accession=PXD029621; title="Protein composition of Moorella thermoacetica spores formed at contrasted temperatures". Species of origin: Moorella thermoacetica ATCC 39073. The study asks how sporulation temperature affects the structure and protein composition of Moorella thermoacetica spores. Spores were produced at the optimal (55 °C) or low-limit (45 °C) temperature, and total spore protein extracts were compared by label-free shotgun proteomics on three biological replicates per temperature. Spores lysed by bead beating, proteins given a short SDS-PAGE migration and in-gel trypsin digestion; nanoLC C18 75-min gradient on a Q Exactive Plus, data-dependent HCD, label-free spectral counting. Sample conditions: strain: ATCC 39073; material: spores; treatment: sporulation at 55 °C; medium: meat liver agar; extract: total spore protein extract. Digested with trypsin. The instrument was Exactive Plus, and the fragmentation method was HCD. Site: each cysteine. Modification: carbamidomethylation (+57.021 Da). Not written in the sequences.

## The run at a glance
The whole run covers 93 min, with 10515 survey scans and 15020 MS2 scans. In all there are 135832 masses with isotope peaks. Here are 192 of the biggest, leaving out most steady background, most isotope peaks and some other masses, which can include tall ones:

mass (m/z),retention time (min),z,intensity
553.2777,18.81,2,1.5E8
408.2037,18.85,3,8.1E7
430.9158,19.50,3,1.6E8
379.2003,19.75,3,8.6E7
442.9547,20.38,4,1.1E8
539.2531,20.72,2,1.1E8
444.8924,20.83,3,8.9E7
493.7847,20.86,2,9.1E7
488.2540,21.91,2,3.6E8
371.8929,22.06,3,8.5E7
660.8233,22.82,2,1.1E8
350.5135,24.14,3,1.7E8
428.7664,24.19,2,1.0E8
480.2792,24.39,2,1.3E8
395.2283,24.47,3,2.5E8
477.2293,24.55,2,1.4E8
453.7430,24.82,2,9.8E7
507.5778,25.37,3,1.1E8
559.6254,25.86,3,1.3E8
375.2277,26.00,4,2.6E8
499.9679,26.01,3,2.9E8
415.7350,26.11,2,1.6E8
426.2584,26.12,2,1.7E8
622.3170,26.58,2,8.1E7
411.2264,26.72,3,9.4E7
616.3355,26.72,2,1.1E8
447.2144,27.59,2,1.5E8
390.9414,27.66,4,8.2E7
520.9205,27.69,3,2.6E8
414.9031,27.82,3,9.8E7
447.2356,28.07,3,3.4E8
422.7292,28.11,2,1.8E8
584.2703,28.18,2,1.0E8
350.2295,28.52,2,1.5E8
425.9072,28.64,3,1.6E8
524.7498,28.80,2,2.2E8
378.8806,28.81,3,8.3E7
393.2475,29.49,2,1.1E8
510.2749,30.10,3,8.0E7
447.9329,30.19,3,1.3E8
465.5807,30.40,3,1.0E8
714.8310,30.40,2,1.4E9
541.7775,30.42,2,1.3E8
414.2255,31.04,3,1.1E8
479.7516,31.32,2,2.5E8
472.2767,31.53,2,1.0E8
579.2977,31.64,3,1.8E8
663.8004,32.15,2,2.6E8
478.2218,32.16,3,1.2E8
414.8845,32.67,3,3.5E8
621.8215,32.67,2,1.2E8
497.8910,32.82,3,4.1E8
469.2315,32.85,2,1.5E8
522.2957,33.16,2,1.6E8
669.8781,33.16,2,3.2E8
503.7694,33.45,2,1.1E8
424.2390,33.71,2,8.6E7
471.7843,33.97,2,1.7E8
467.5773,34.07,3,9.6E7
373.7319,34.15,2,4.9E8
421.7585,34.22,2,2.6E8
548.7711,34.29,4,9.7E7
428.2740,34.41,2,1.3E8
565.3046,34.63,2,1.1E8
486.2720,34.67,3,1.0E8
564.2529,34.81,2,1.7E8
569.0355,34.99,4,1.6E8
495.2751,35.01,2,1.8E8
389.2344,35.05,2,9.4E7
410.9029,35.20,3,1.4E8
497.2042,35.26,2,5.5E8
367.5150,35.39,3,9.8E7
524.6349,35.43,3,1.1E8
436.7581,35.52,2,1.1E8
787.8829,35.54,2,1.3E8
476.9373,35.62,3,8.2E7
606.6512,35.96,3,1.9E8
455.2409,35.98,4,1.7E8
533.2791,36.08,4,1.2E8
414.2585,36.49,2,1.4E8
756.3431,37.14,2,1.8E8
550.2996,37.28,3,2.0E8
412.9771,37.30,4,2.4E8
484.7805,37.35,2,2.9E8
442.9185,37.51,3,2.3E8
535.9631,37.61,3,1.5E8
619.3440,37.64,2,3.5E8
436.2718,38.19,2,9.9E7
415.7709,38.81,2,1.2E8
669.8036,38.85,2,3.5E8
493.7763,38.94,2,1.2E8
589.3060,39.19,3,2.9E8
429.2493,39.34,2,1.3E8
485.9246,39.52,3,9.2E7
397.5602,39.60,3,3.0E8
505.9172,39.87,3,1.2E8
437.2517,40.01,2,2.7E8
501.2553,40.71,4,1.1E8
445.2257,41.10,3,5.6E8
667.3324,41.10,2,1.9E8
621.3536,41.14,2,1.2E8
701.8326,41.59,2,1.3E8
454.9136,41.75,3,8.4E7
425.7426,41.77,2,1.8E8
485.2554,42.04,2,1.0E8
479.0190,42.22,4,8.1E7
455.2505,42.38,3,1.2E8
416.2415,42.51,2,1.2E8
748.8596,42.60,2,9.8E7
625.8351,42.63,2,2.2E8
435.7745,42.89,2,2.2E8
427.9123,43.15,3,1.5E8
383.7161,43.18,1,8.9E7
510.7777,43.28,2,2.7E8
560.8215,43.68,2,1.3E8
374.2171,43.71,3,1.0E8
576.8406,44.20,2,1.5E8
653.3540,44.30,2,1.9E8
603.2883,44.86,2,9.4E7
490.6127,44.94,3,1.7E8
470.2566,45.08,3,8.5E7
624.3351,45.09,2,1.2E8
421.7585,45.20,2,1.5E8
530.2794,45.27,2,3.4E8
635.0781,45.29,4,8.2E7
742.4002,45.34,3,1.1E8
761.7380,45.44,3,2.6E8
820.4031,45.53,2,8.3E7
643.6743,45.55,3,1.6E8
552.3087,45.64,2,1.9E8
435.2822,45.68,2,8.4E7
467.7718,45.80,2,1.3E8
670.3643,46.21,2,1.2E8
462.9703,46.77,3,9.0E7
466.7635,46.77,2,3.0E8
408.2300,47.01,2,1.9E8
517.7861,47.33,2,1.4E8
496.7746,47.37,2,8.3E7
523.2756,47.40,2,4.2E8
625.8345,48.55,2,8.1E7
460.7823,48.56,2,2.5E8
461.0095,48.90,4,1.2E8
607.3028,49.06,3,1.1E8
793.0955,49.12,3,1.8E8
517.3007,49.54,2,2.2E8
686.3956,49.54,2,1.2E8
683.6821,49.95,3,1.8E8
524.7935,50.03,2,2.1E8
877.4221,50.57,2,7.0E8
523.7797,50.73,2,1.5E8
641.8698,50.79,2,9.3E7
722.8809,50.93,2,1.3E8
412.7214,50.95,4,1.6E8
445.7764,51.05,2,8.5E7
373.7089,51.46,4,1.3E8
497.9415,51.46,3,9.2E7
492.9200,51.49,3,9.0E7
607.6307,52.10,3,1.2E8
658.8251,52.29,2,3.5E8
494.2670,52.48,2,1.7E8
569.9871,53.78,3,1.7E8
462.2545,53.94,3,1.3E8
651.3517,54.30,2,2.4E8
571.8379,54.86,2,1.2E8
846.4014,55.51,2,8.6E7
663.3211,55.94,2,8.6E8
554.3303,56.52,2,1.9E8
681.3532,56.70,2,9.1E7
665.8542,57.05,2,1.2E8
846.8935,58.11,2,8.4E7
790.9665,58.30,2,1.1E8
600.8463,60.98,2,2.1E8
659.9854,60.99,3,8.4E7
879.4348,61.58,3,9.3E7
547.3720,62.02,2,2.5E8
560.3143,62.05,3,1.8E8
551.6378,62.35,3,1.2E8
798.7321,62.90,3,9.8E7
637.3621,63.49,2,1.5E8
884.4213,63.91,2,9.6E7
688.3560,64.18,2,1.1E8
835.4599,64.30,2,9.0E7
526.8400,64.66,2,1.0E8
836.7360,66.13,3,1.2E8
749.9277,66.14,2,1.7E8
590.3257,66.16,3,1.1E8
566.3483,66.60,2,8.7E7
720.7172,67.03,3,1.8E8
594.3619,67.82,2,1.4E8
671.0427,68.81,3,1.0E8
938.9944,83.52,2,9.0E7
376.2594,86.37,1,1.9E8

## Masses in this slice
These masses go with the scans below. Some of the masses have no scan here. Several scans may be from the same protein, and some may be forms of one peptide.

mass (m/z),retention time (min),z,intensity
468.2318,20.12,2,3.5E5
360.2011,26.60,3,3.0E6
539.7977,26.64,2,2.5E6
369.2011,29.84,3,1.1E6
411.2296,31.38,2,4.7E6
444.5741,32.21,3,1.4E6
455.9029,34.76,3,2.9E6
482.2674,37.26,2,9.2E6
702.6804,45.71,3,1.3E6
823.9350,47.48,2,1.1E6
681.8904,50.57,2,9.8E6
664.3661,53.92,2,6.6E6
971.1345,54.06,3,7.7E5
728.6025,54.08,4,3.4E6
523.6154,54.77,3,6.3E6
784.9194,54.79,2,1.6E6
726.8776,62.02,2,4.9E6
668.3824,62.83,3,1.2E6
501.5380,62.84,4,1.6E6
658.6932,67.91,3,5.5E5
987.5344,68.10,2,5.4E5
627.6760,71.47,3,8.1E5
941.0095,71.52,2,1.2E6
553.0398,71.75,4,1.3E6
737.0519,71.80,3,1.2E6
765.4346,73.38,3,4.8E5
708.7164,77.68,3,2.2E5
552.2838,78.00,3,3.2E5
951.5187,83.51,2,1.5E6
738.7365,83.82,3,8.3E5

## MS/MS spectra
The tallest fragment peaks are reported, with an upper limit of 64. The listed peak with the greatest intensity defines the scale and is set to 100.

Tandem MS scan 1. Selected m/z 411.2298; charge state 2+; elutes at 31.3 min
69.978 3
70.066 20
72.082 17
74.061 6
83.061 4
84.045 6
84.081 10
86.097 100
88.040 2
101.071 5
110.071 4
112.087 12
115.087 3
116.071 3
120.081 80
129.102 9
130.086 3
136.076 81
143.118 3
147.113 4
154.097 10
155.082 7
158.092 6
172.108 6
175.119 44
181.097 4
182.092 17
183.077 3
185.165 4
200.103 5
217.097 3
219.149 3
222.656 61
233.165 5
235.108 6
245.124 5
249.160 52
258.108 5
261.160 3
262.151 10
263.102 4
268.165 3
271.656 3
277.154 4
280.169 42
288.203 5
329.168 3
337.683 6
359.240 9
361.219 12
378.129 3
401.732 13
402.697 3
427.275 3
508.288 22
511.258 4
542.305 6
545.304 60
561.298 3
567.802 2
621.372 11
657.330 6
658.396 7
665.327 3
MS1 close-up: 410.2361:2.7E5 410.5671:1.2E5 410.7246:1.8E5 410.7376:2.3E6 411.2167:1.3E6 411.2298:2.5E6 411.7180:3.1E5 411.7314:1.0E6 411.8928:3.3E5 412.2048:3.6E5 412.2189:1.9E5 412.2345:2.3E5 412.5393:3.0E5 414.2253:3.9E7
Annotated peaks: [(84.045, "E-H2O immonium"), (86.097, "L/I immonium"), (112.087, "R-NH3 immonium"), (136.076, "Y immonium"), (158.092, "y1-NH3"), (175.119, "y1"), (249.160, "a2"), (258.108, "GEA internal"), (277.154, "b2"), (288.203, "y2"), (359.240, "y3"), (545.304, "y5")]
Hits: {"YIGEALR": 0.99}
Source protein: Phosphoglucomutase (Moth_0221, Q2RLY3)

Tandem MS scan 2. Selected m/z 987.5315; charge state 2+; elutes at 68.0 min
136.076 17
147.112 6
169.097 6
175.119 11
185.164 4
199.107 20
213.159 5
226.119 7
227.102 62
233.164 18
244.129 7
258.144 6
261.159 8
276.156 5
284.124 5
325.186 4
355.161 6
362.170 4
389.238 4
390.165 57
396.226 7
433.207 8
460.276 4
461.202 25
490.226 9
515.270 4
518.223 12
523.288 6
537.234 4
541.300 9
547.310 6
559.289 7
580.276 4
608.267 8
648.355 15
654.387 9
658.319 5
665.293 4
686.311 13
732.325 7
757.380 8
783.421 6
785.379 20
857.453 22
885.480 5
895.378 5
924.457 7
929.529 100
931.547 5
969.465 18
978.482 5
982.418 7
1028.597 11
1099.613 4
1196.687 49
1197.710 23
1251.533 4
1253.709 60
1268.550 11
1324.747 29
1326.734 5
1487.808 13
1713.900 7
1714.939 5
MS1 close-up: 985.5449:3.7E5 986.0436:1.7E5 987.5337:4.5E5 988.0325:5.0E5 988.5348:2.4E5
Annotated peaks: [(136.076, "Y immonium"), (147.112, "y1"), (169.097, "PA internal"), (199.107, "PE-CO internal"), (226.119, "AGP internal"), (227.102, "PE internal"), (233.164, "a2"), (258.144, "y2-H2O"), (261.159, "b2"), (276.156, "y2"), (325.186, "GPAV internal"), (389.238, "y3"), (390.165, "PEY internal"), (460.276, "y4"), (461.202, "PEYA internal"), (518.223, "PEYAG internal"), (541.300, "PAITSA internal"), (547.310, "y5"), (648.355, "y6"), (857.453, "y17^2"), (929.529, "y9"), (1028.597, "y10"), (1196.687, "y12"), (1253.709, "y13"), (1324.747, "y14"), (1487.808, "y15"), (1713.900, "y17")]
Hits: {"FIPEYAGPAVPAITSAIEK": 0.99}
Source protein: Phosphoglucomutase (Moth_0221, Q2RLY3)

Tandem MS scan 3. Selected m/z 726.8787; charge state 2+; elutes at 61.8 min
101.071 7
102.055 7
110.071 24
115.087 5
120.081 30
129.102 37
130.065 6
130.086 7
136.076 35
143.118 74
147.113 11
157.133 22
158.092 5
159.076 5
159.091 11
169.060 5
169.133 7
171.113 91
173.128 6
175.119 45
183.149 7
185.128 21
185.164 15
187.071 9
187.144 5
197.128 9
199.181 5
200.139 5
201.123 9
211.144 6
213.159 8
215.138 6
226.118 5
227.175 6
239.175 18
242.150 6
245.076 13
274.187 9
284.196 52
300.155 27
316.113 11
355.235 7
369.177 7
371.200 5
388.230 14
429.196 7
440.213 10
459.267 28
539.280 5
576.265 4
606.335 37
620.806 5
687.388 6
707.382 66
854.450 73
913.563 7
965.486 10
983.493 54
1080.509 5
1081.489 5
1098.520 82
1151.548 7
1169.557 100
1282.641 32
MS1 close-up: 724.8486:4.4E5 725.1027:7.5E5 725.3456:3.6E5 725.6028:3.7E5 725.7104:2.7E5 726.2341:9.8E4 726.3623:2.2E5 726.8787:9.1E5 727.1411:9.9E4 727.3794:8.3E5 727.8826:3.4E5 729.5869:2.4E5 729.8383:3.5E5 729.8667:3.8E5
Annotated peaks: [(102.055, "E immonium"), (120.081, "F immonium"), (143.118, "a2"), (157.133, "IA-CO internal"), (158.092, "y1-NH3"), (159.076, "AD-CO internal"), (171.113, "b2"), (175.119, "y1"), (185.128, "IA internal"), (185.164, "VI-CO internal"), (187.071, "AD internal"), (213.159, "VI internal"), (245.076, "DE internal"), (274.187, "y2"), (284.196, "b3"), (300.155, "IAD internal"), (316.113, "ADE internal"), (355.235, "b4"), (371.200, "y3-NH3"), (388.230, "y3"), (429.196, "IADE internal"), (459.267, "y4"), (606.335, "y5"), (707.382, "y6"), (854.450, "y7"), (965.486, "y8-H2O"), (983.493, "y8"), (1080.509, "y9-H2O"), (1081.489, "y9-NH3"), (1098.520, "y9"), (1151.548, "y10-H2O"), (1169.557, "y10"), (1282.641, "y11")]
Hits: {"AVIADEFTFANVR": 0.99}
Source protein: Phosphoglucomutase (Moth_0221, Q2RLY3)

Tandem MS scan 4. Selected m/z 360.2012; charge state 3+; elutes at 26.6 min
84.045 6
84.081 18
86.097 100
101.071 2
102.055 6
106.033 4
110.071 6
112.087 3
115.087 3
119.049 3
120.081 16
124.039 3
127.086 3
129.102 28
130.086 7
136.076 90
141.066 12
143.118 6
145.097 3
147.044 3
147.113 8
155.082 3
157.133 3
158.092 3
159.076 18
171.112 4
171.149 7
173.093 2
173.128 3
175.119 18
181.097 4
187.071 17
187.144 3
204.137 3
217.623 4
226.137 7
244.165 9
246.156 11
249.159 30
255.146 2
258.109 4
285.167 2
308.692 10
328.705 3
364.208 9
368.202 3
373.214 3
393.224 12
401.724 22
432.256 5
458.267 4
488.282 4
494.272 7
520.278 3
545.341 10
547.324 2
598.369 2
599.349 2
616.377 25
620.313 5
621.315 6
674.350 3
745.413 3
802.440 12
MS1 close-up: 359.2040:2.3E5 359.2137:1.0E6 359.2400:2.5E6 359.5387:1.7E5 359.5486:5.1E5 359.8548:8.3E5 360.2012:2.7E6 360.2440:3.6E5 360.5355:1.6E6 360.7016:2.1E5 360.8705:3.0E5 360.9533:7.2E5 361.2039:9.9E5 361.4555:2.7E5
Compared with scan 1, the neutral mass is about 257.14 Da heavier. Moved by the same mass: that scan's y1 to 432.256 (y3 here), y2 to 545.341 (y4 here), y3 to 616.377 (y5 here), y5 to 802.440 (y7 here).
Annotated peaks: [(84.045, "E-H2O immonium"), (84.081, "K-NH3 immonium"), (86.097, "L/I immonium"), (102.055, "E immonium"), (112.087, "R-NH3 immonium"), (129.102, "y1-H2O"), (130.086, "y1-NH3"), (136.076, "Y immonium"), (143.118, "IG-CO internal"), (147.113, "y1"), (159.076, "GE-CO internal"), (171.112, "IG internal"), (187.071, "GE internal"), (249.159, "a2"), (258.109, "GEA internal"), (308.692, "y5^2"), (364.208, "y6-H2O^2"), (373.214, "y6^2"), (401.724, "y7^2"), (432.256, "y3"), (458.267, "y8^2"), (545.341, "y4"), (598.369, "y5-H2O"), (599.349, "y5-NH3"), (616.377, "y5"), (745.413, "y6"), (802.440, "y7")]
Hits: {"YIGEALREK": 0.99}
Source protein: Phosphoglucomutase (Moth_0221, Q2RLY3)

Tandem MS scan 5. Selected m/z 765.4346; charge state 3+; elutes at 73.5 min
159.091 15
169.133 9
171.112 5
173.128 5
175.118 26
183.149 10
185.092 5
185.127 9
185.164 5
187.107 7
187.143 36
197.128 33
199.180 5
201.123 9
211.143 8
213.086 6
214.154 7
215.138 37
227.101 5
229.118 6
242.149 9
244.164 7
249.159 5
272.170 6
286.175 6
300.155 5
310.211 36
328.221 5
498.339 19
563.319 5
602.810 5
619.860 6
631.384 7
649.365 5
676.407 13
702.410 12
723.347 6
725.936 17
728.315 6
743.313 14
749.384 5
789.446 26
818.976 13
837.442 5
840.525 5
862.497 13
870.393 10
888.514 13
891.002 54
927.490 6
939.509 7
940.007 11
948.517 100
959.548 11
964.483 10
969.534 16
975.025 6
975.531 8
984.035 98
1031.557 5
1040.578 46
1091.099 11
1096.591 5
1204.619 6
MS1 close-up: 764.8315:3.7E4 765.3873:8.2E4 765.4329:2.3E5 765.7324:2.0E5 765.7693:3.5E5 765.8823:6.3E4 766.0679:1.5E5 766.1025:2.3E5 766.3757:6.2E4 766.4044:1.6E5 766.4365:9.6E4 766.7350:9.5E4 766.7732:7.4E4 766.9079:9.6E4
Annotated peaks: [(159.091, "W immonium"), (175.118, "y1"), (183.149, "PL-CO internal"), (185.092, "PS internal"), (185.127, "LA internal"), (187.143, "a2"), (197.128, "b2-H2O"), (211.143, "PL internal"), (215.138, "b2"), (227.101, "EP internal"), (286.175, "TLA internal"), (300.155, "LAD internal"), (310.211, "b3-H2O"), (328.221, "b3"), (498.339, "y4"), (563.319, "y10^2"), (619.860, "y11^2"), (676.407, "y12^2"), (725.936, "y13^2"), (818.976, "y14^2"), (862.497, "y15^2"), (891.002, "y16^2"), (939.509, "y17-H2O^2"), (940.007, "y17-NH3^2"), (948.517, "y17^2"), (969.534, "y9"), (975.025, "y18-H2O^2"), (975.531, "y18-NH3^2"), (984.035, "y18^2"), (1040.578, "y19^2"), (1091.099, "y20^2")]
Hits: {"LTLADGSWVLLRPSGTEPLLR": 0.99}
Source protein: Phosphoglucomutase (Moth_0221, Q2RLY3)

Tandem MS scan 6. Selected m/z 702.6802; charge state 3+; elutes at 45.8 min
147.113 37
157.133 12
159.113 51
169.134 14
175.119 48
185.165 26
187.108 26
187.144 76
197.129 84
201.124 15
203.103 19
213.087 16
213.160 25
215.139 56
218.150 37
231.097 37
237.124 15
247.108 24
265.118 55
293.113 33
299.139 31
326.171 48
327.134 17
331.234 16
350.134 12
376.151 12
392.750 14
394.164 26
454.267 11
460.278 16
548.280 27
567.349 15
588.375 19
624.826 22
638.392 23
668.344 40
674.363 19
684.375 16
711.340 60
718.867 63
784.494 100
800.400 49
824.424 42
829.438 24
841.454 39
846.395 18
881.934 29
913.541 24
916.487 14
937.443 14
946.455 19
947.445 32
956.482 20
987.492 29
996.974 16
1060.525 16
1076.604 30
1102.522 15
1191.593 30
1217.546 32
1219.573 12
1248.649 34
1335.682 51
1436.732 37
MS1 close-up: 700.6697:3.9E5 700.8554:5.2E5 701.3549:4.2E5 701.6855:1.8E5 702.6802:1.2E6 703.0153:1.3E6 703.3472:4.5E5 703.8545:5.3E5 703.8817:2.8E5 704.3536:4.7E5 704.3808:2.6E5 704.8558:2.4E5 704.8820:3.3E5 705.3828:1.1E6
Annotated peaks: [(147.113, "y1"), (187.144, "a2"), (197.129, "b2-H2O"), (201.124, "y2-NH3"), (203.103, "TE-CO internal"), (213.087, "TE-H2O internal"), (215.139, "b2"), (218.150, "y2"), (231.097, "TE internal"), (237.124, "YT-CO internal"), (247.108, "YT-H2O internal"), (265.118, "YT internal"), (293.113, "EY internal"), (299.139, "YY-CO internal"), (326.171, "b3-H2O"), (327.134, "YY internal"), (331.234, "y3"), (376.151, "TEY-H2O internal"), (392.750, "y7^2"), (394.164, "TEY internal"), (454.267, "EPVK internal"), (460.278, "y4"), (567.349, "PVKEI internal"), (588.375, "y5"), (624.826, "y11^2"), (638.392, "PVKEIA internal"), (668.344, "y12^2"), (718.867, "y13^2"), (784.494, "y7"), (800.400, "y14^2"), (881.934, "y15^2"), (913.541, "y8"), (937.443, "y16-H2O^2"), (946.455, "y16^2"), (996.974, "y17^2"), (1076.604, "y9"), (1248.649, "y11"), (1335.682, "y12"), (1436.732, "y13")]
Hits: {"ITEYYTSGDYEPVKEIAK": 0.99}
Source protein: Putative K(+)-stimulated pyrophosphate-energized sodium pump 1 (hppA1, Q2RIS7)

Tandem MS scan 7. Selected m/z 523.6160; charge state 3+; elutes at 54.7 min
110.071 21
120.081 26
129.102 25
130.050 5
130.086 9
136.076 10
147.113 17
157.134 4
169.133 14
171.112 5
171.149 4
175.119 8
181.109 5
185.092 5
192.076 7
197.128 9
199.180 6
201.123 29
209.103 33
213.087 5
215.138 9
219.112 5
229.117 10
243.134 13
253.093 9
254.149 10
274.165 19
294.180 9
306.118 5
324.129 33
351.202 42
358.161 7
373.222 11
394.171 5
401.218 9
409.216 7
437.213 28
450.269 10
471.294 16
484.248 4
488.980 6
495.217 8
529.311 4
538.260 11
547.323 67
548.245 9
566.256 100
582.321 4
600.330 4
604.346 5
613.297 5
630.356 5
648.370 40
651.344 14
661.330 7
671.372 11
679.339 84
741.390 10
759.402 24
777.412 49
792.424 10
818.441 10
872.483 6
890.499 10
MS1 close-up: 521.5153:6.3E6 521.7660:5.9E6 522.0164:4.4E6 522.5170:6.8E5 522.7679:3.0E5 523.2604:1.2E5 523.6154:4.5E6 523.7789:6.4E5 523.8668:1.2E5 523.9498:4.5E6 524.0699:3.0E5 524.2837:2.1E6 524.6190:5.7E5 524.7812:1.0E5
Annotated peaks: [(110.071, "H immonium"), (120.081, "F immonium"), (129.102, "y1-H2O"), (130.086, "y1-NH3"), (147.113, "y1"), (169.133, "PV-CO internal"), (181.109, "a2"), (197.128, "PV internal"), (209.103, "b2"), (215.138, "LE-CO internal"), (219.112, "b4^2"), (243.134, "LE internal"), (253.093, "HD internal"), (254.149, "PVG internal"), (274.165, "y5^2"), (294.180, "y2"), (306.118, "b3-H2O"), (324.129, "b3"), (351.202, "y3"), (358.161, "DLE internal"), (401.218, "PVGF internal"), (409.216, "a4"), (437.213, "b4"), (450.269, "y4"), (495.217, "HDLE internal"), (538.260, "a5"), (547.323, "y5"), (548.245, "b5-H2O"), (566.256, "b5"), (630.356, "y6-H2O"), (648.370, "y6"), (651.344, "a6"), (661.330, "b6-H2O"), (679.339, "b6"), (759.402, "y7-H2O"), (777.412, "y7"), (792.424, "b7"), (872.483, "y8-H2O"), (890.499, "y8")]
Hits: {"AHDLEIIETPVGFK": 0.99}
Source protein: Phosphoglucomutase (Moth_0221, Q2RLY3)
Likely interfering peptide: DLFAEPNLK, charge 2, m/z 523.78; its peaks: b2 229.117, y4 471.294, y5 600.330, y6 671.372, y7 818.441

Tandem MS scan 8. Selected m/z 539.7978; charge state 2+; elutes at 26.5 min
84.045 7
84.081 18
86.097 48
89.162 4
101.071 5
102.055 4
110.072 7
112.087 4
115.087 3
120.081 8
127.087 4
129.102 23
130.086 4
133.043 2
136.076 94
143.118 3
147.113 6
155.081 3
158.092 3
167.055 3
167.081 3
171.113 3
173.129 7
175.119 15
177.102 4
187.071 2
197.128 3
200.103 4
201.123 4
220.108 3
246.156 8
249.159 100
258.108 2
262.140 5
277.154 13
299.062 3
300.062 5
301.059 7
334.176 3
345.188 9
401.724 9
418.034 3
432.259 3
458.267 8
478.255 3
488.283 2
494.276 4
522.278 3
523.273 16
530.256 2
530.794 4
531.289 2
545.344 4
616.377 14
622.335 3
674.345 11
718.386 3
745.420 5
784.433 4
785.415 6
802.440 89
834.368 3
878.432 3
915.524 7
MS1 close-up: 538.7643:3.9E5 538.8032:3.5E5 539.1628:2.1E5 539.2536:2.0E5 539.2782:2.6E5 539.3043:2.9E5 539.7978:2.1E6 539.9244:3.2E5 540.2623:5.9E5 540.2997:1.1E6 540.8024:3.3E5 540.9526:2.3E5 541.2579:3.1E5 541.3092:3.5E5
Same neutral mass as scan 4, in a different charge state and at about the same time. Recurring here: scan 4's y1, y3, y4, y5, y6, y7, y7^2 and y8^2.
Annotated peaks: [(84.045, "E-H2O immonium"), (84.081, "K-NH3 immonium"), (86.097, "L/I immonium"), (102.055, "E immonium"), (112.087, "R-NH3 immonium"), (129.102, "y1-H2O"), (130.086, "y1-NH3"), (136.076, "Y immonium"), (143.118, "IG-CO internal"), (147.113, "y1"), (171.113, "IG internal"), (187.071, "GE internal"), (249.159, "a2"), (258.108, "GEA internal"), (277.154, "b2"), (334.176, "b3"), (401.724, "y7^2"), (432.259, "y3"), (458.267, "y8^2"), (530.794, "prec-H2O^2"), (531.289, "prec-NH3^2"), (545.344, "y4"), (616.377, "y5"), (745.420, "y6"), (784.433, "y7-H2O"), (785.415, "y7-NH3"), (802.440, "y7"), (915.524, "y8")]
Hits: {"YIGEALREK": 0.99}
Source protein: Phosphoglucomutase (Moth_0221, Q2RLY3)

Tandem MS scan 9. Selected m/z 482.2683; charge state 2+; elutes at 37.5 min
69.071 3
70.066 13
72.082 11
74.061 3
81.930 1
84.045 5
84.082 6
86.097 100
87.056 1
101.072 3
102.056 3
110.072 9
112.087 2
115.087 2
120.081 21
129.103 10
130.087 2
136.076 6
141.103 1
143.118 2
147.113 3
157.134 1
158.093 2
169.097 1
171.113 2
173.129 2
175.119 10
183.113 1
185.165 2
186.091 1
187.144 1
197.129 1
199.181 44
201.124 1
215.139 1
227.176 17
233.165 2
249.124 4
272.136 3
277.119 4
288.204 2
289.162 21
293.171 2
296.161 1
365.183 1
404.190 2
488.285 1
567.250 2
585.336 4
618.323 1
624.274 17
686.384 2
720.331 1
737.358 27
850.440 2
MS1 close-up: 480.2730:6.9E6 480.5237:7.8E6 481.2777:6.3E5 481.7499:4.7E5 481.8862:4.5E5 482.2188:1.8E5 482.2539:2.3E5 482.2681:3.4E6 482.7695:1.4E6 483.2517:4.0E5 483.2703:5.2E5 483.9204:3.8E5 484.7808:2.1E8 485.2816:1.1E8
Annotated peaks: [(86.097, "L/I immonium"), (87.056, "N immonium"), (112.087, "R-NH3 immonium"), (136.076, "Y immonium"), (143.118, "IG-CO internal"), (158.093, "y1-NH3"), (171.113, "IG internal"), (175.119, "y1"), (199.181, "a2"), (227.176, "b2"), (272.136, "y2-NH3"), (289.162, "y2"), (404.190, "y3"), (567.250, "y4"), (624.274, "y5"), (720.331, "y6-NH3"), (737.358, "y6"), (850.440, "y7")]
Hits: {"IIIGYDNR": 0.99}
Source protein: Phosphoglucomutase (Moth_0221, Q2RLY3)

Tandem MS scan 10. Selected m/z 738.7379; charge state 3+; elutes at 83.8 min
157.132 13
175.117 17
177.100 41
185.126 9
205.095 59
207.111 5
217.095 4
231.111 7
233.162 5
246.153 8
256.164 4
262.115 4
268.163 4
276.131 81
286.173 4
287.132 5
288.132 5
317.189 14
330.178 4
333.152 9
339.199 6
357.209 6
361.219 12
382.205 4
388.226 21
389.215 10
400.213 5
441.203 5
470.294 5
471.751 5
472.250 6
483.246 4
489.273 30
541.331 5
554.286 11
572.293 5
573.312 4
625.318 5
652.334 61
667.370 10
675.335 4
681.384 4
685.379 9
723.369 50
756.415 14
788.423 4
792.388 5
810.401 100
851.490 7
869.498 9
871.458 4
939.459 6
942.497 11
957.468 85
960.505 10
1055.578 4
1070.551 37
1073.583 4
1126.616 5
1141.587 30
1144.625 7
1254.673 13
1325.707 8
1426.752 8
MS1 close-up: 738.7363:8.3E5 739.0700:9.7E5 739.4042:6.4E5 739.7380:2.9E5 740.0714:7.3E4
Annotated peaks: [(157.132, "AI-CO internal"), (175.117, "y1"), (177.100, "a2"), (185.126, "AI internal"), (205.095, "b2"), (246.153, "y2"), (256.164, "AAL internal"), (268.163, "ALT-H2O internal"), (276.131, "b3"), (286.173, "ALT internal"), (287.132, "GSAA internal"), (317.189, "y3"), (357.209, "AALT internal"), (361.219, "a4"), (388.226, "y4"), (389.215, "b4"), (472.250, "y5-NH3"), (489.273, "y5"), (652.334, "y6"), (675.335, "b8"), (723.369, "y7"), (788.423, "b9"), (792.388, "y8-H2O"), (810.401, "y8"), (871.458, "b10-H2O"), (939.459, "y9-H2O"), (942.497, "b11-H2O"), (957.468, "y9"), (960.505, "b11"), (1055.578, "b12-H2O"), (1070.551, "y10"), (1073.583, "b12"), (1126.616, "b13-H2O"), (1141.587, "y11"), (1144.625, "b13"), (1254.673, "y12"), (1325.707, "y13"), (1426.752, "y14")]
Hits: {"GFAIGSAALTALALFSAYTAAAR": 0.99}
Source protein: Putative K(+)-stimulated pyrophosphate-energized sodium pump 1 (hppA1, Q2RIS7)

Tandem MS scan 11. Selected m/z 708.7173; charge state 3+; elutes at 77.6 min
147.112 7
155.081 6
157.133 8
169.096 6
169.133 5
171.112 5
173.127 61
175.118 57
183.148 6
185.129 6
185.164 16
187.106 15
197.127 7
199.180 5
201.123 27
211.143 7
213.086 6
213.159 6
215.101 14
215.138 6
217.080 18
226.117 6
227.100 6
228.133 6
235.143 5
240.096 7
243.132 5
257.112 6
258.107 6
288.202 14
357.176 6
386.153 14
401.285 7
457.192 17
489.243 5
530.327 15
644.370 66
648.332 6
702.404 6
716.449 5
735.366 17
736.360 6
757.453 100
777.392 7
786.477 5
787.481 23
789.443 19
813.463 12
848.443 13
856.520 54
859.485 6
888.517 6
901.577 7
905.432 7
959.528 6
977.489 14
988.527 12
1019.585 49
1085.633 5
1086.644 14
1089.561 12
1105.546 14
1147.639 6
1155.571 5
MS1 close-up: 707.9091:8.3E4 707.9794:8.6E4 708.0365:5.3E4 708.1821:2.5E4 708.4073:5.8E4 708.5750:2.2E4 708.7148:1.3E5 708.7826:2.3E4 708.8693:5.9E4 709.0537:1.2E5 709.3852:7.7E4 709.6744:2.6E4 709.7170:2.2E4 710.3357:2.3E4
Annotated peaks: [(173.127, "a2"), (175.118, "y1"), (185.164, "VL-CO internal"), (201.123, "b2"), (213.159, "VL internal"), (215.138, "LE-CO internal"), (228.133, "IN internal"), (240.096, "EQ-H2O internal"), (243.132, "LE internal"), (258.107, "EQ internal"), (288.202, "y2"), (357.176, "LNE internal"), (401.285, "y3"), (489.243, "b8^2"), (530.327, "y4"), (644.370, "y5"), (735.366, "b6"), (757.453, "y6"), (848.443, "b7"), (856.520, "y7"), (977.489, "b8"), (1019.585, "y8"), (1105.546, "b9"), (1147.639, "y9")]
Hits: {"SINKEYLEQYVLNELIR": 0.99}
Source protein: Recombinase family protein (MOOR_16770, A0A1J5JGT5, Neomoorella thermoacetica)

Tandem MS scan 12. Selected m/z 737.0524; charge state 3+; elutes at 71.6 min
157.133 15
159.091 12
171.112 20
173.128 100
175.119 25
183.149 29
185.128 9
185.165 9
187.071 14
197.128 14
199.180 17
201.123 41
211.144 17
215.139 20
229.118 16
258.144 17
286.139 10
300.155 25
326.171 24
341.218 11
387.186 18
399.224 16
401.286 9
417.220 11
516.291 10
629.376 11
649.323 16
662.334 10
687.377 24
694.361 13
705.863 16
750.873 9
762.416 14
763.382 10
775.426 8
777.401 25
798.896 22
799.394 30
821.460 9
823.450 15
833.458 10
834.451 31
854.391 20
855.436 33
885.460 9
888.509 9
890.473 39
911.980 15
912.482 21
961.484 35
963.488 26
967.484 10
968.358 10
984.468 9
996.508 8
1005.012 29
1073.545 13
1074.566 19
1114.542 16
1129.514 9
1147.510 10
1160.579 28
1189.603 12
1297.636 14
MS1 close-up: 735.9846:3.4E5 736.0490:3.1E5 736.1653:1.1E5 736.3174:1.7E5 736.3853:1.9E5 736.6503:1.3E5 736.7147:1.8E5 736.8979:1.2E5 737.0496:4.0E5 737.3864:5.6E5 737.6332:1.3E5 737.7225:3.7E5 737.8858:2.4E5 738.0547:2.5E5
Annotated peaks: [(173.128, "a2"), (175.119, "y1"), (201.123, "b2"), (258.144, "b3"), (300.155, "LGE internal"), (387.186, "b4"), (417.220, "y3"), (516.291, "y4"), (629.376, "y5"), (649.323, "y11^2"), (705.863, "y12^2"), (763.382, "y13^2"), (798.896, "y14^2"), (799.394, "y14^2 isotope"), (823.450, "y7"), (855.436, "y15^2"), (911.980, "y16^2"), (912.482, "y16^2 isotope"), (996.508, "y18-NH3^2"), (1005.012, "y18^2"), (1073.545, "y9"), (1160.579, "y10"), (1297.636, "y11")]
Hits: {"SLGEILADLHSSYGHLVNQR": 0.99}
Source protein: Phosphoglucomutase (Moth_0221, Q2RLY3)

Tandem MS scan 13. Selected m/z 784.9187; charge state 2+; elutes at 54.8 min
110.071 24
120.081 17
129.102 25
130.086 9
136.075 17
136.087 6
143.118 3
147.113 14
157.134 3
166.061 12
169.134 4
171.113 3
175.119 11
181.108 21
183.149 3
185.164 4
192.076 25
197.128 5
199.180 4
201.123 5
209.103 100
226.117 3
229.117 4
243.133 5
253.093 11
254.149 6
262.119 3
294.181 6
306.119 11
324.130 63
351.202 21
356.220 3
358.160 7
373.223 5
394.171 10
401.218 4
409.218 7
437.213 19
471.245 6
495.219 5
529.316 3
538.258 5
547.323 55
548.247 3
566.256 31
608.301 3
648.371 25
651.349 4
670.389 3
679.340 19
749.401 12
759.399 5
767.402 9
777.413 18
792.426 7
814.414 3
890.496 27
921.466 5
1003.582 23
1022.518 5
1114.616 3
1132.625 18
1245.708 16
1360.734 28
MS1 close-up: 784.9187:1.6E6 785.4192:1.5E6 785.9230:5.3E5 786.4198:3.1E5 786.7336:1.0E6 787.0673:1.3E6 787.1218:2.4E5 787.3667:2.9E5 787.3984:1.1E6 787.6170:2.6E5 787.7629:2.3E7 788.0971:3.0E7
The same neutral mass as scan 7, in a different charge state and at about the same time. The peaks in common include scan 7's b7, y1, y2, y3, y5, y6, y7 and y8.
Annotated peaks: [(110.071, "H immonium"), (120.081, "F immonium"), (129.102, "y1-H2O"), (130.086, "y1-NH3"), (147.113, "y1"), (169.134, "PV-CO internal"), (181.108, "a2"), (197.128, "PV internal"), (201.123, "DL-CO internal"), (209.103, "b2"), (229.117, "DL internal"), (243.133, "LE internal"), (253.093, "HD internal"), (254.149, "PVG internal"), (294.181, "y2"), (306.119, "b3-H2O"), (324.130, "b3"), (351.202, "y3"), (356.220, "LEI internal"), (358.160, "DLE internal"), (401.218, "PVGF internal"), (409.218, "a4"), (437.213, "b4"), (471.245, "DLEI internal"), (495.219, "HDLE internal"), (538.258, "a5"), (547.323, "y5"), (548.247, "b5-H2O"), (566.256, "b5"), (648.371, "y6"), (651.349, "a6"), (679.340, "b6"), (749.401, "y13^2"), (759.399, "y7-H2O"), (777.413, "y7"), (792.426, "b7"), (890.496, "y8"), (921.466, "b8"), (1003.582, "y9"), (1022.518, "b9"), (1114.616, "y10-H2O"), (1132.625, "y10"), (1245.708, "y11"), (1360.734, "y12")]
Hits: {"AHDLEIIETPVGFK": 0.99}
Source protein: Phosphoglucomutase (Moth_0221, Q2RLY3)

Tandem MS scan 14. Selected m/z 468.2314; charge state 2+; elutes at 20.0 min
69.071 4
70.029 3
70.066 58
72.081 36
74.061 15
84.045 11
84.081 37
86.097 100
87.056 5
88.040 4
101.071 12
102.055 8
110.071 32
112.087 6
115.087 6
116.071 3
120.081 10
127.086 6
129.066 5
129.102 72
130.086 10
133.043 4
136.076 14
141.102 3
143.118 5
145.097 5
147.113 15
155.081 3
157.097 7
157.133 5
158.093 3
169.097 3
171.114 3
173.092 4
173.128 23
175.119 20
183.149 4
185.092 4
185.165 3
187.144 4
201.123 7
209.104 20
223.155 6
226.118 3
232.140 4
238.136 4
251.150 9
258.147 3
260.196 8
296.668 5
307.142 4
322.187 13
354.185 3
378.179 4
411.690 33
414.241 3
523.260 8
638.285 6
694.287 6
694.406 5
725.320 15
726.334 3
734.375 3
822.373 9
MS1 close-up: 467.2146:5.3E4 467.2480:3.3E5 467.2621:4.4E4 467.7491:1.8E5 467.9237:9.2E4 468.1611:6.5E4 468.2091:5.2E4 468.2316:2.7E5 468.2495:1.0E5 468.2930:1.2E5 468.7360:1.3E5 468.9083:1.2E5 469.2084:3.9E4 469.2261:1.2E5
Annotated peaks: [(70.066, "P immonium"), (84.045, "Q-NH3 immonium"), (86.097, "L/I immonium"), (88.040, "D immonium"), (101.071, "Q immonium"), (112.087, "R-NH3 immonium"), (136.076, "Y immonium"), (158.093, "y1-NH3"), (175.119, "y1"), (183.149, "a2"), (378.179, "y3-NH3"), (411.690, "y7^2"), (523.260, "y4"), (638.285, "y5"), (725.320, "y6"), (822.373, "y7")]
Hits: {"IPSDQGYR": 0.99}
Source protein: Heat-inducible transcription repressor HrcA (hrcA, Q2RKX6)

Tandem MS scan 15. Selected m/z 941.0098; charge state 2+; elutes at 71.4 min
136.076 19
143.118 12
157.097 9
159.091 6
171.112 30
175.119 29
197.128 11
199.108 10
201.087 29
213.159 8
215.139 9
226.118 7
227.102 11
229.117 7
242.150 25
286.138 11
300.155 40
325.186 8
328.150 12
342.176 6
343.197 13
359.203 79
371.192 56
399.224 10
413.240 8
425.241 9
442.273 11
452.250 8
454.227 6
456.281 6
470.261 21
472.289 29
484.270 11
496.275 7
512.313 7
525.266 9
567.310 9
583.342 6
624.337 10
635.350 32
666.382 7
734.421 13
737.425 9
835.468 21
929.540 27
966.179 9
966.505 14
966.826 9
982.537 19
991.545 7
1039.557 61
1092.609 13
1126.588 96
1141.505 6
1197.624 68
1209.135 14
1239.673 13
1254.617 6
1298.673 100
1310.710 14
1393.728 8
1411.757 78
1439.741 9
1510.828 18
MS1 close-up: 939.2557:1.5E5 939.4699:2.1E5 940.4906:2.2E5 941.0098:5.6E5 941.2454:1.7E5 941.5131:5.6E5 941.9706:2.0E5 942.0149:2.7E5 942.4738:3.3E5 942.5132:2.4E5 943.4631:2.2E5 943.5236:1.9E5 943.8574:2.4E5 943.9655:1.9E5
Annotated peaks: [(136.076, "Y immonium"), (143.118, "a2"), (171.112, "b2"), (175.119, "y1"), (197.128, "LT-H2O internal"), (201.087, "AE internal"), (213.159, "VL internal"), (215.139, "LT internal"), (229.117, "EV internal"), (242.150, "b3"), (300.155, "VAE internal"), (342.176, "y3-NH3"), (343.197, "a4"), (359.203, "y3"), (371.192, "b4"), (399.224, "VAEV internal"), (413.240, "AEVL internal"), (452.250, "b5-H2O"), (470.261, "b5"), (472.289, "y4"), (583.342, "b6"), (635.350, "y5"), (666.382, "b7-H2O"), (734.421, "y6"), (737.425, "b8-H2O"), (835.468, "y7"), (982.537, "y8"), (1039.557, "y9"), (1126.588, "y10"), (1197.624, "y11"), (1298.673, "y12"), (1411.757, "y13"), (1510.828, "y14")]
Hits: {"AVAEVLTASGFTVYLPSR": 0.99}
Source protein: Phosphoglucomutase (Moth_0221, Q2RLY3)

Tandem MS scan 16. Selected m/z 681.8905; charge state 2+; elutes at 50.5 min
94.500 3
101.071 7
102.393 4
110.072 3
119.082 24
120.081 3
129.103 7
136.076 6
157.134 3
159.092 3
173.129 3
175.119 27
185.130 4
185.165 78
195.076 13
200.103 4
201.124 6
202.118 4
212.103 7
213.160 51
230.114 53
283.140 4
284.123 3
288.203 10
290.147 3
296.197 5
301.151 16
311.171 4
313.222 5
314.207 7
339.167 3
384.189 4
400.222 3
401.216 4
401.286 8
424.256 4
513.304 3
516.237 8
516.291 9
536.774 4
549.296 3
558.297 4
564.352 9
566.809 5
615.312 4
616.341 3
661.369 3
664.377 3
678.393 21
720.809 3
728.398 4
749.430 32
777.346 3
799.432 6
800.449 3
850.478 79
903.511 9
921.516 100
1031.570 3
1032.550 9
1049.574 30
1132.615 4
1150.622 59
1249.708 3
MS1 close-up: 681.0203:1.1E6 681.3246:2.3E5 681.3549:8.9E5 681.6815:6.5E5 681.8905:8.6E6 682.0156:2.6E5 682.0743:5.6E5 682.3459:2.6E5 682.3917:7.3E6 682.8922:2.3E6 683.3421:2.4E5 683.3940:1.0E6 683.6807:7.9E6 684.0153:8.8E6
Annotated peaks: [(101.071, "Q immonium"), (136.076, "Y immonium"), (173.129, "VT-CO internal"), (175.119, "y1"), (185.165, "a2"), (200.103, "QA internal"), (201.124, "VT internal"), (202.118, "TQ-CO internal"), (212.103, "TQ-H2O internal"), (213.160, "b2"), (230.114, "TQ internal"), (283.140, "TQA-H2O internal"), (288.203, "y2"), (296.197, "b3-H2O"), (301.151, "TQA internal"), (314.207, "b3"), (400.222, "VTQA internal"), (401.286, "y3"), (424.256, "b4-H2O"), (513.304, "b5"), (516.291, "y9-H2O^2"), (564.352, "y4"), (566.809, "y10-H2O^2"), (616.341, "y11-H2O^2"), (661.369, "y5-NH3"), (678.393, "y5"), (749.430, "y6"), (799.432, "b8"), (850.478, "y7"), (903.511, "y8-H2O"), (921.516, "y8"), (1031.570, "y9-H2O"), (1032.550, "y9-NH3"), (1049.574, "y9"), (1132.615, "y10-H2O"), (1150.622, "y10")]
Hits: {"LVTQATANYLLR": 0.99}
Source protein: Phosphoglucomutase (Moth_0221, Q2RLY3)

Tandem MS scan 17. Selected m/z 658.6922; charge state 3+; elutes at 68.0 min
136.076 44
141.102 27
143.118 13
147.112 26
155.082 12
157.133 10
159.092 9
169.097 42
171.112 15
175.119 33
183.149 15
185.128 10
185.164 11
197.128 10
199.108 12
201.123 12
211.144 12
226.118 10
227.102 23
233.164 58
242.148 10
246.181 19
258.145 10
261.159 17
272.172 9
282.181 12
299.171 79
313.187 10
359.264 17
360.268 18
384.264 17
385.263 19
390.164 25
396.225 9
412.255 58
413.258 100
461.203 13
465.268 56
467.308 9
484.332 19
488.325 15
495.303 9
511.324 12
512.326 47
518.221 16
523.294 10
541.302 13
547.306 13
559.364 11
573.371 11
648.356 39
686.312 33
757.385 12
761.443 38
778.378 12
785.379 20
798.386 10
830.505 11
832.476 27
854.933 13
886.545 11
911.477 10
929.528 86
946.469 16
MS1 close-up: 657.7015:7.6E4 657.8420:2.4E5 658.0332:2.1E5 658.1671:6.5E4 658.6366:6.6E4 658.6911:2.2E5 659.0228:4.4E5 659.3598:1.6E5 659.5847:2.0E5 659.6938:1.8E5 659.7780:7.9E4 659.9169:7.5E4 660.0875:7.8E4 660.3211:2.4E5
The same neutral mass as scan 2, at another charge and at about the same time. The peaks in common include scan 2's b2, y1, y5, y6 and y9.
Annotated peaks: [(136.076, "Y immonium"), (147.112, "y1"), (226.118, "AGP internal"), (233.164, "a2"), (258.145, "y2-H2O"), (261.159, "b2"), (282.181, "PAI internal"), (390.164, "PEY internal"), (461.203, "PEYA internal"), (465.268, "y9^2"), (518.221, "PEYAG internal"), (547.306, "y5"), (648.356, "y6"), (761.443, "y7"), (778.378, "b7"), (832.476, "y8"), (929.528, "y9"), (946.469, "b9")]
Hits: {"FIPEYAGPAVPAITSAIEK": 0.99}
Source protein: Phosphoglucomutase (Moth_0221, Q2RLY3)

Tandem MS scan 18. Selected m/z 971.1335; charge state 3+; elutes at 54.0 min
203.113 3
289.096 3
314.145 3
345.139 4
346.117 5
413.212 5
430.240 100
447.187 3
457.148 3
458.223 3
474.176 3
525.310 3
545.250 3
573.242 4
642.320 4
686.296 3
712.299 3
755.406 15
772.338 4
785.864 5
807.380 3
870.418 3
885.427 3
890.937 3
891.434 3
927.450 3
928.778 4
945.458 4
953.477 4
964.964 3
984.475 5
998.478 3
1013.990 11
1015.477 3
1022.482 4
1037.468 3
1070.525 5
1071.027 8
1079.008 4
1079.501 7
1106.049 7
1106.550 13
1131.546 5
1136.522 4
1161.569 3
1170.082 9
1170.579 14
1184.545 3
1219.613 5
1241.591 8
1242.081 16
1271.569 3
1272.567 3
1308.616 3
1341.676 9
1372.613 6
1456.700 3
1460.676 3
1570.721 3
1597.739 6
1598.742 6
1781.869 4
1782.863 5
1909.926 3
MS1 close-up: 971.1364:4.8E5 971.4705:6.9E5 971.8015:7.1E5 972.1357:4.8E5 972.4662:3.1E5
Annotated peaks: [(289.096, "CQ internal"), (346.117, "b4"), (413.212, "y4-NH3"), (430.240, "y4"), (457.148, "b5-NH3"), (474.176, "b5"), (545.250, "a6"), (573.242, "b6"), (642.320, "y6"), (755.406, "y7"), (772.338, "b8"), (785.864, "b14^2"), (870.418, "y8"), (885.427, "b9"), (890.937, "b16^2"), (891.434, "b16^2 isotope"), (927.450, "y9"), (945.458, "y17^2"), (984.475, "y10"), (1013.990, "y18^2"), (1022.482, "b10"), (1070.525, "y19^2"), (1071.027, "y19^2 isotope"), (1079.008, "b20^2"), (1079.501, "b20^2 isotope"), (1106.049, "y20^2"), (1106.550, "y20^2 isotope"), (1131.546, "y11"), (1136.522, "b11"), (1161.569, "y21-NH3^2"), (1170.082, "y21^2"), (1170.579, "y21^2 isotope"), (1219.613, "y22^2"), (1241.591, "b23^2"), (1341.676, "y13"), (1456.700, "y14"), (1570.721, "b14"), (1909.926, "b17-H2O")]
Hits: {"GAGCQVQAIHNYRDPLFGGDLPDPSAR": 0.99}
Source protein: Phosphoglucomutase (Moth_0221, Q2RLY3)

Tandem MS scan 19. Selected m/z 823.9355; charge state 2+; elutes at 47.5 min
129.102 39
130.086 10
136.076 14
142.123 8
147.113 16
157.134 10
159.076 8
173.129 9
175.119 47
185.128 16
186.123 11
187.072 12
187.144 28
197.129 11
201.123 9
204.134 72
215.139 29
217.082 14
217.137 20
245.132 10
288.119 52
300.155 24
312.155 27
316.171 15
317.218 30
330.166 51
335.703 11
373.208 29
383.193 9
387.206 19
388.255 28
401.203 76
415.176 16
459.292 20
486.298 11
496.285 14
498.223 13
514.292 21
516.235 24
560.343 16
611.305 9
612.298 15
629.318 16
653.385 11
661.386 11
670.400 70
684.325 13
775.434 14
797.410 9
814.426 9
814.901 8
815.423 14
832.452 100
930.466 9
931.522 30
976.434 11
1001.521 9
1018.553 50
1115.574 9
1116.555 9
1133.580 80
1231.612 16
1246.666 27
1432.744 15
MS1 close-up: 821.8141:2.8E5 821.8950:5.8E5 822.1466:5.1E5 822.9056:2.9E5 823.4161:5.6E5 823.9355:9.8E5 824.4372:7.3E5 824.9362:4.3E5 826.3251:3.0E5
Annotated peaks: [(129.102, "y1-H2O"), (130.086, "y1-NH3"), (147.113, "y1"), (157.134, "AL-CO internal"), (159.076, "DA-CO internal"), (185.128, "AL internal"), (186.123, "y2-H2O"), (187.072, "DA internal"), (187.144, "a2"), (197.129, "b2-H2O"), (204.134, "y2"), (215.139, "b2"), (217.082, "TD internal"), (288.119, "TDA internal"), (300.155, "DAL internal"), (312.155, "b3-H2O"), (317.218, "y3"), (330.166, "b3"), (373.208, "a4"), (383.193, "b4-H2O"), (388.255, "y4"), (401.203, "b4"), (459.292, "y5"), (514.292, "b5"), (560.343, "y6"), (611.305, "b6-H2O"), (629.318, "b6"), (661.386, "y7"), (775.434, "y8"), (797.410, "b8-H2O"), (815.423, "b8"), (832.452, "y9"), (931.522, "y10"), (1001.521, "y11-NH3"), (1018.553, "y11"), (1115.574, "y12-H2O"), (1116.555, "y12-NH3"), (1133.580, "y12"), (1246.666, "y13"), (1432.744, "y15")]
Hits: {"ITDALDSVGNTTAAIGK": 0.99}
Source protein: Putative K(+)-stimulated pyrophosphate-energized sodium pump 1 (hppA1, Q2RIS7)

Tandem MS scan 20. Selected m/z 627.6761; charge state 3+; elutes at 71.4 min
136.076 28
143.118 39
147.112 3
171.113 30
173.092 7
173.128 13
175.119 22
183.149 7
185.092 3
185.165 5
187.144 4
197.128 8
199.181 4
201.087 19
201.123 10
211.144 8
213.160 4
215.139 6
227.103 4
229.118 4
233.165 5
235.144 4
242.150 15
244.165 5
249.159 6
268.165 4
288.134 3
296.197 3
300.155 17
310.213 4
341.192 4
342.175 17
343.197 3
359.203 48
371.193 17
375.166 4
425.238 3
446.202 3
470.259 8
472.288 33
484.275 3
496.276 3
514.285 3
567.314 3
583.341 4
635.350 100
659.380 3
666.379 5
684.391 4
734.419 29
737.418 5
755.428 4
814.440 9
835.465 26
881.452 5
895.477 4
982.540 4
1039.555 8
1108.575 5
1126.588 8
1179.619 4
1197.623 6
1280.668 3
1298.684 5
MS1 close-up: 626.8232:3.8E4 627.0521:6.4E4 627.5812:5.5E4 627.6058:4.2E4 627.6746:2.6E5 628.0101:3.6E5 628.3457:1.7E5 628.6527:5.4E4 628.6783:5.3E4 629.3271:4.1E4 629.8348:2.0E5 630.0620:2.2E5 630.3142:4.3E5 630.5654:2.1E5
Same neutral mass as scan 15, at another charge and at about the same time. Shared peaks include that scan's y5, y6, y7, y8, y9, y10, y11 and y12.
Annotated peaks: [(136.076, "Y immonium"), (143.118, "a2"), (171.113, "b2"), (173.092, "TA internal"), (173.128, "TV-CO internal"), (175.119, "y1"), (183.149, "LP-CO internal"), (185.092, "PS internal"), (185.165, "VL-CO internal"), (187.144, "LT-CO internal"), (197.128, "LT-H2O internal"), (201.087, "AE internal"), (201.123, "TV internal"), (211.144, "LP internal"), (213.160, "VL internal"), (215.139, "LT internal"), (229.118, "EV internal"), (242.150, "b3"), (300.155, "VAE internal"), (341.192, "y3-H2O"), (342.175, "y3-NH3"), (343.197, "a4"), (359.203, "y3"), (371.193, "b4"), (470.259, "b5"), (472.288, "y4"), (583.341, "b6"), (635.350, "y5"), (666.379, "b7-H2O"), (684.391, "b7"), (734.419, "y6"), (737.418, "b8-H2O"), (755.428, "b8"), (835.465, "y7"), (982.540, "y8"), (1039.555, "y9"), (1108.575, "y10-H2O"), (1126.588, "y10"), (1179.619, "y11-H2O"), (1197.623, "y11"), (1280.668, "y12-H2O"), (1298.684, "y12")]
Hits: {"AVAEVLTASGFTVYLPSR": 0.99}
Source protein: Phosphoglucomutase (Moth_0221, Q2RLY3)

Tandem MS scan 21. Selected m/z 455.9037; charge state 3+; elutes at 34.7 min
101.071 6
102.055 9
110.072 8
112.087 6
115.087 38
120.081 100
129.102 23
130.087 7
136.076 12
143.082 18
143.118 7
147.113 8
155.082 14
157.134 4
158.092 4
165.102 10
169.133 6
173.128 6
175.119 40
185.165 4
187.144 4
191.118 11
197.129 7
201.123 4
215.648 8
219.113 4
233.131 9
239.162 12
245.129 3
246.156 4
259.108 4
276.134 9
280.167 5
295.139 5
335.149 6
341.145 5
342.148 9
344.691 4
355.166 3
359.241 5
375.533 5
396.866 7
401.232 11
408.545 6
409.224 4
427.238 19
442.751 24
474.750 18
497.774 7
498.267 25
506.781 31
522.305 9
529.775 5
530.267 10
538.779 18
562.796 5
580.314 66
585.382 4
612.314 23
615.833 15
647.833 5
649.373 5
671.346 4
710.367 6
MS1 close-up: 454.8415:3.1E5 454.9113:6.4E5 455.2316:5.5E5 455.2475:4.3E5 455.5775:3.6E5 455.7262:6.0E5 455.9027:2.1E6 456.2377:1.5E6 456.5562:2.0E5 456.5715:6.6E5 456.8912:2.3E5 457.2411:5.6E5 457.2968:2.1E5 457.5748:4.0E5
Annotated peaks: [(101.071, "Q immonium"), (102.055, "E immonium"), (112.087, "R-NH3 immonium"), (115.087, "a2"), (120.081, "F immonium"), (143.082, "b2"), (158.092, "y1-NH3"), (175.119, "y1"), (215.648, "y3^2"), (280.167, "y4^2"), (344.691, "y5^2"), (401.232, "y6^2"), (408.545, "y9^3"), (442.751, "y7-CH4SO^2"), (474.750, "y7^2"), (506.781, "y8-CH4SO^2"), (529.775, "y8-H2O^2"), (530.267, "y8-NH3^2"), (538.779, "y8^2"), (580.314, "y9-CH4SO^2"), (612.314, "y9^2"), (615.833, "y10-CH4SO^2"), (647.833, "y10^2"), (671.346, "y5-NH3")]
Hits: {"AAFQM[+15.9949]IEEVRR": 0.99}
Source protein: Putative K(+)-stimulated pyrophosphate-energized sodium pump 1 (hppA1, Q2RIS7)

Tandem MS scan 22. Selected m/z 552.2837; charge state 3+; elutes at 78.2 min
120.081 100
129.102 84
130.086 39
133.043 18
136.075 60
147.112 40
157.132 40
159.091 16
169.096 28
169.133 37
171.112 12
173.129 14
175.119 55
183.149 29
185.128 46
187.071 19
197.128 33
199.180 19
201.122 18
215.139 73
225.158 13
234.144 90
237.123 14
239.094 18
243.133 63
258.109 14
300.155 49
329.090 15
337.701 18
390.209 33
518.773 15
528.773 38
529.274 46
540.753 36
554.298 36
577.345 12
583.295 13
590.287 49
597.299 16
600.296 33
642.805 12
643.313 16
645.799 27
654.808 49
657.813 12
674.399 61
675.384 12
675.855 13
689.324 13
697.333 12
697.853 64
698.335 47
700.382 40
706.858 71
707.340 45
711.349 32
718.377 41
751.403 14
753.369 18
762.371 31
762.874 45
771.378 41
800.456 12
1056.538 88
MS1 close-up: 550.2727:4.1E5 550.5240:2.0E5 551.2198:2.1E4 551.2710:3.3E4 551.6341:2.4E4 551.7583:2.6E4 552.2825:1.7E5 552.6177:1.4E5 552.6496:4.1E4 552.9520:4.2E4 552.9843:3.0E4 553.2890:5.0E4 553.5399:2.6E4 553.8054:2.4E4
Annotated peaks: nothing assigned
Hits: no peptide assigned

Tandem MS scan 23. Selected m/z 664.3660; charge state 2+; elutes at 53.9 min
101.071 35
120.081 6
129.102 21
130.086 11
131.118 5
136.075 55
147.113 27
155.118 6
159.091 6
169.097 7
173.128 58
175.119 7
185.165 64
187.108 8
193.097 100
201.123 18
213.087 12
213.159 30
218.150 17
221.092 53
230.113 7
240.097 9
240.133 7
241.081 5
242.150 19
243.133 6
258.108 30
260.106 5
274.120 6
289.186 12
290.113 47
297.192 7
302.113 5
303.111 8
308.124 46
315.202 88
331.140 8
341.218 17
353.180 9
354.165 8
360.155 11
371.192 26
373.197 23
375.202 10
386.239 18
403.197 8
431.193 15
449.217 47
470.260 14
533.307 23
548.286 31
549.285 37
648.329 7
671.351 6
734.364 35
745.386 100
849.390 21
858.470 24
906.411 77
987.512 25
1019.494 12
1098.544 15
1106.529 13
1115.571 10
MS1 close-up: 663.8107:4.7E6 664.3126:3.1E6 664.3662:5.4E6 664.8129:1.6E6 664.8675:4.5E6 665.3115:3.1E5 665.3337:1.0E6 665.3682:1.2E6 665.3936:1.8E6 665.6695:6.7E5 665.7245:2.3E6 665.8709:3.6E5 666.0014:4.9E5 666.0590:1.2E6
Annotated peaks: [(101.071, "Q immonium"), (120.081, "F immonium"), (129.102, "y1-H2O"), (130.086, "y1-NH3"), (147.113, "y1"), (185.165, "a2"), (201.123, "y2-NH3"), (213.159, "b2"), (218.150, "y2"), (240.133, "APA internal"), (297.192, "y3-H2O"), (315.202, "y3"), (341.218, "b3"), (353.180, "LQE-H2O internal"), (360.155, "PDF internal"), (371.192, "LQE internal"), (373.197, "y7^2"), (386.239, "y4"), (431.193, "PDFA internal"), (470.260, "b4"), (533.307, "y5"), (549.285, "y10-H2O^2"), (648.329, "y6"), (745.386, "y7"), (858.470, "y8"), (987.512, "y9"), (1098.544, "y10-NH3"), (1115.571, "y10")]
Hits: {"VLQELPDFAPAK": 0.99}
Source protein: Phosphoglucomutase (Moth_0221, Q2RLY3)

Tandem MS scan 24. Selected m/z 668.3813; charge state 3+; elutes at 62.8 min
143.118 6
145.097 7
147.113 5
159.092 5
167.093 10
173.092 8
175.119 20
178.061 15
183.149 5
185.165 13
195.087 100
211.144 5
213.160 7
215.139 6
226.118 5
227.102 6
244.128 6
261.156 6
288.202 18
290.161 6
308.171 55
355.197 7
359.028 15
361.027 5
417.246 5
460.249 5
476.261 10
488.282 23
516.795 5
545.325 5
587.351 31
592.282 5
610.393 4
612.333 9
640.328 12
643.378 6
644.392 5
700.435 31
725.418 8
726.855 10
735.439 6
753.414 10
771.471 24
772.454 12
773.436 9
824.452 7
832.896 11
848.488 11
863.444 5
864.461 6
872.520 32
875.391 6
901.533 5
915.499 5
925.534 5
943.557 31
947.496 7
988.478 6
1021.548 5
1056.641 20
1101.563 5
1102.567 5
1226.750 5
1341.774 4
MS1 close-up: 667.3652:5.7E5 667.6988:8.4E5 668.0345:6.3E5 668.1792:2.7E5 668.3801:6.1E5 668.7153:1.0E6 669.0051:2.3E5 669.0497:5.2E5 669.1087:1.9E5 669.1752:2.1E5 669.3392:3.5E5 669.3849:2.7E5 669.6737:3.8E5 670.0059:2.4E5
Annotated peaks: [(145.097, "AT-CO internal"), (167.093, "a2"), (173.092, "AT internal"), (175.119, "y1"), (183.149, "IP-CO internal"), (185.165, "LV-CO internal"), (195.087, "b2"), (211.144, "IP internal"), (213.160, "LV internal"), (227.102, "PE internal"), (244.128, "KD internal"), (288.202, "y2"), (290.161, "b3-H2O"), (308.171, "b3"), (355.197, "PEK internal"), (417.246, "y3"), (488.282, "y4"), (587.351, "y5"), (640.328, "PEKDGI internal"), (700.435, "y6"), (735.439, "y14^2"), (771.471, "y7"), (848.488, "y16^2"), (872.520, "y8"), (943.557, "y9"), (947.496, "b9"), (1056.641, "y10"), (1226.750, "y12"), (1341.774, "y13")]
Hits: {"GHIPEKDGILATALVAELR": 0.99}
Source protein: Phosphoglucomutase (Moth_0221, Q2RLY3)

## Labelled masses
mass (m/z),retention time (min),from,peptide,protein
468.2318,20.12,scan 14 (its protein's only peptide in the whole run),IPSDQGYR,hrcA (rests on one peptide)
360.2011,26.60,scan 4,YIGEALREK,Phosphoglucomutase (Q2RLY3)
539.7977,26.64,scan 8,YIGEALREK,Phosphoglucomutase (Q2RLY3)
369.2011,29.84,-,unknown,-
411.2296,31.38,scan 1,YIGEALR,Phosphoglucomutase (Q2RLY3)
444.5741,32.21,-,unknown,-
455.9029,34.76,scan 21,AAFQM[+15.9949]IEEVRR,hppA1
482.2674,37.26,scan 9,IIIGYDNR,Phosphoglucomutase (Q2RLY3)
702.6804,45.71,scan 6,ITEYYTSGDYEPVKEIAK,hppA1
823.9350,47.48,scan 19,ITDALDSVGNTTAAIGK,hppA1
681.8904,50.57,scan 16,LVTQATANYLLR,Phosphoglucomutase (Q2RLY3)
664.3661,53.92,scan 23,VLQELPDFAPAK,Phosphoglucomutase (Q2RLY3)
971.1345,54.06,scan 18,GAGCQVQAIHNYRDPLFGGDLPDPSAR,Phosphoglucomutase (Q2RLY3)
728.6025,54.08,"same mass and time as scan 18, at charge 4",GAGCQVQAIHNYRDPLFGGDLPDPSAR,Phosphoglucomutase (Q2RLY3)
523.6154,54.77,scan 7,AHDLEIIETPVGFK,Phosphoglucomutase (Q2RLY3)
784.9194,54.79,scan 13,AHDLEIIETPVGFK,Phosphoglucomutase (Q2RLY3)
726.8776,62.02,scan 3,AVIADEFTFANVR,Phosphoglucomutase (Q2RLY3)
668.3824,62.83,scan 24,GHIPEKDGILATALVAELR,Phosphoglucomutase (Q2RLY3)
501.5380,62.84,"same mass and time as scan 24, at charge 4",GHIPEKDGILATALVAELR,Phosphoglucomutase (Q2RLY3)
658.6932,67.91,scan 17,FIPEYAGPAVPAITSAIEK,Phosphoglucomutase (Q2RLY3)
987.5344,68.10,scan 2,FIPEYAGPAVPAITSAIEK,Phosphoglucomutase (Q2RLY3)
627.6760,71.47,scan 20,AVAEVLTASGFTVYLPSR,Phosphoglucomutase (Q2RLY3)
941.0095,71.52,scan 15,AVAEVLTASGFTVYLPSR,Phosphoglucomutase (Q2RLY3)
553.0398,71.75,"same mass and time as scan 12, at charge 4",SLGEILADLHSSYGHLVNQR,Phosphoglucomutase (Q2RLY3)
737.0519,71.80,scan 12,SLGEILADLHSSYGHLVNQR,Phosphoglucomutase (Q2RLY3)
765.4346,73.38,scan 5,LTLADGSWVLLRPSGTEPLLR,Phosphoglucomutase (Q2RLY3)
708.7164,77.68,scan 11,SINKEYLEQYVLNELIR,Recombinase family protein (A0A1J5JGT5)
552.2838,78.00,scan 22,unknown,-
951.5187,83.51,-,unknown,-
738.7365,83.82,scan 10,GFAIGSAALTALALFSAYTAAAR,hppA1

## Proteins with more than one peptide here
- Scans 1, 2, 3, 4, 5, 7, 8, 9, 12, 13, 15, 16, 17, 18, 20, 23 and 24: 13 peptides of Phosphoglucomutase (Moth_0221, Q2RLY3). These scans cover residues 12-36, 43-50, 59-76, 112-130, 203-229, 305-327, 343-361, 367-386, 399-410 and 427-447 of its 471 residues.
- Scans 6, 10, 19 and 21: 4 peptides of Putative K(+)-stimulated pyrophosphate-energized sodium pump 1 (hppA1, Q2RIS7). These scans cover residues 339-356, 443-482 and 518-528 of its 672 residues.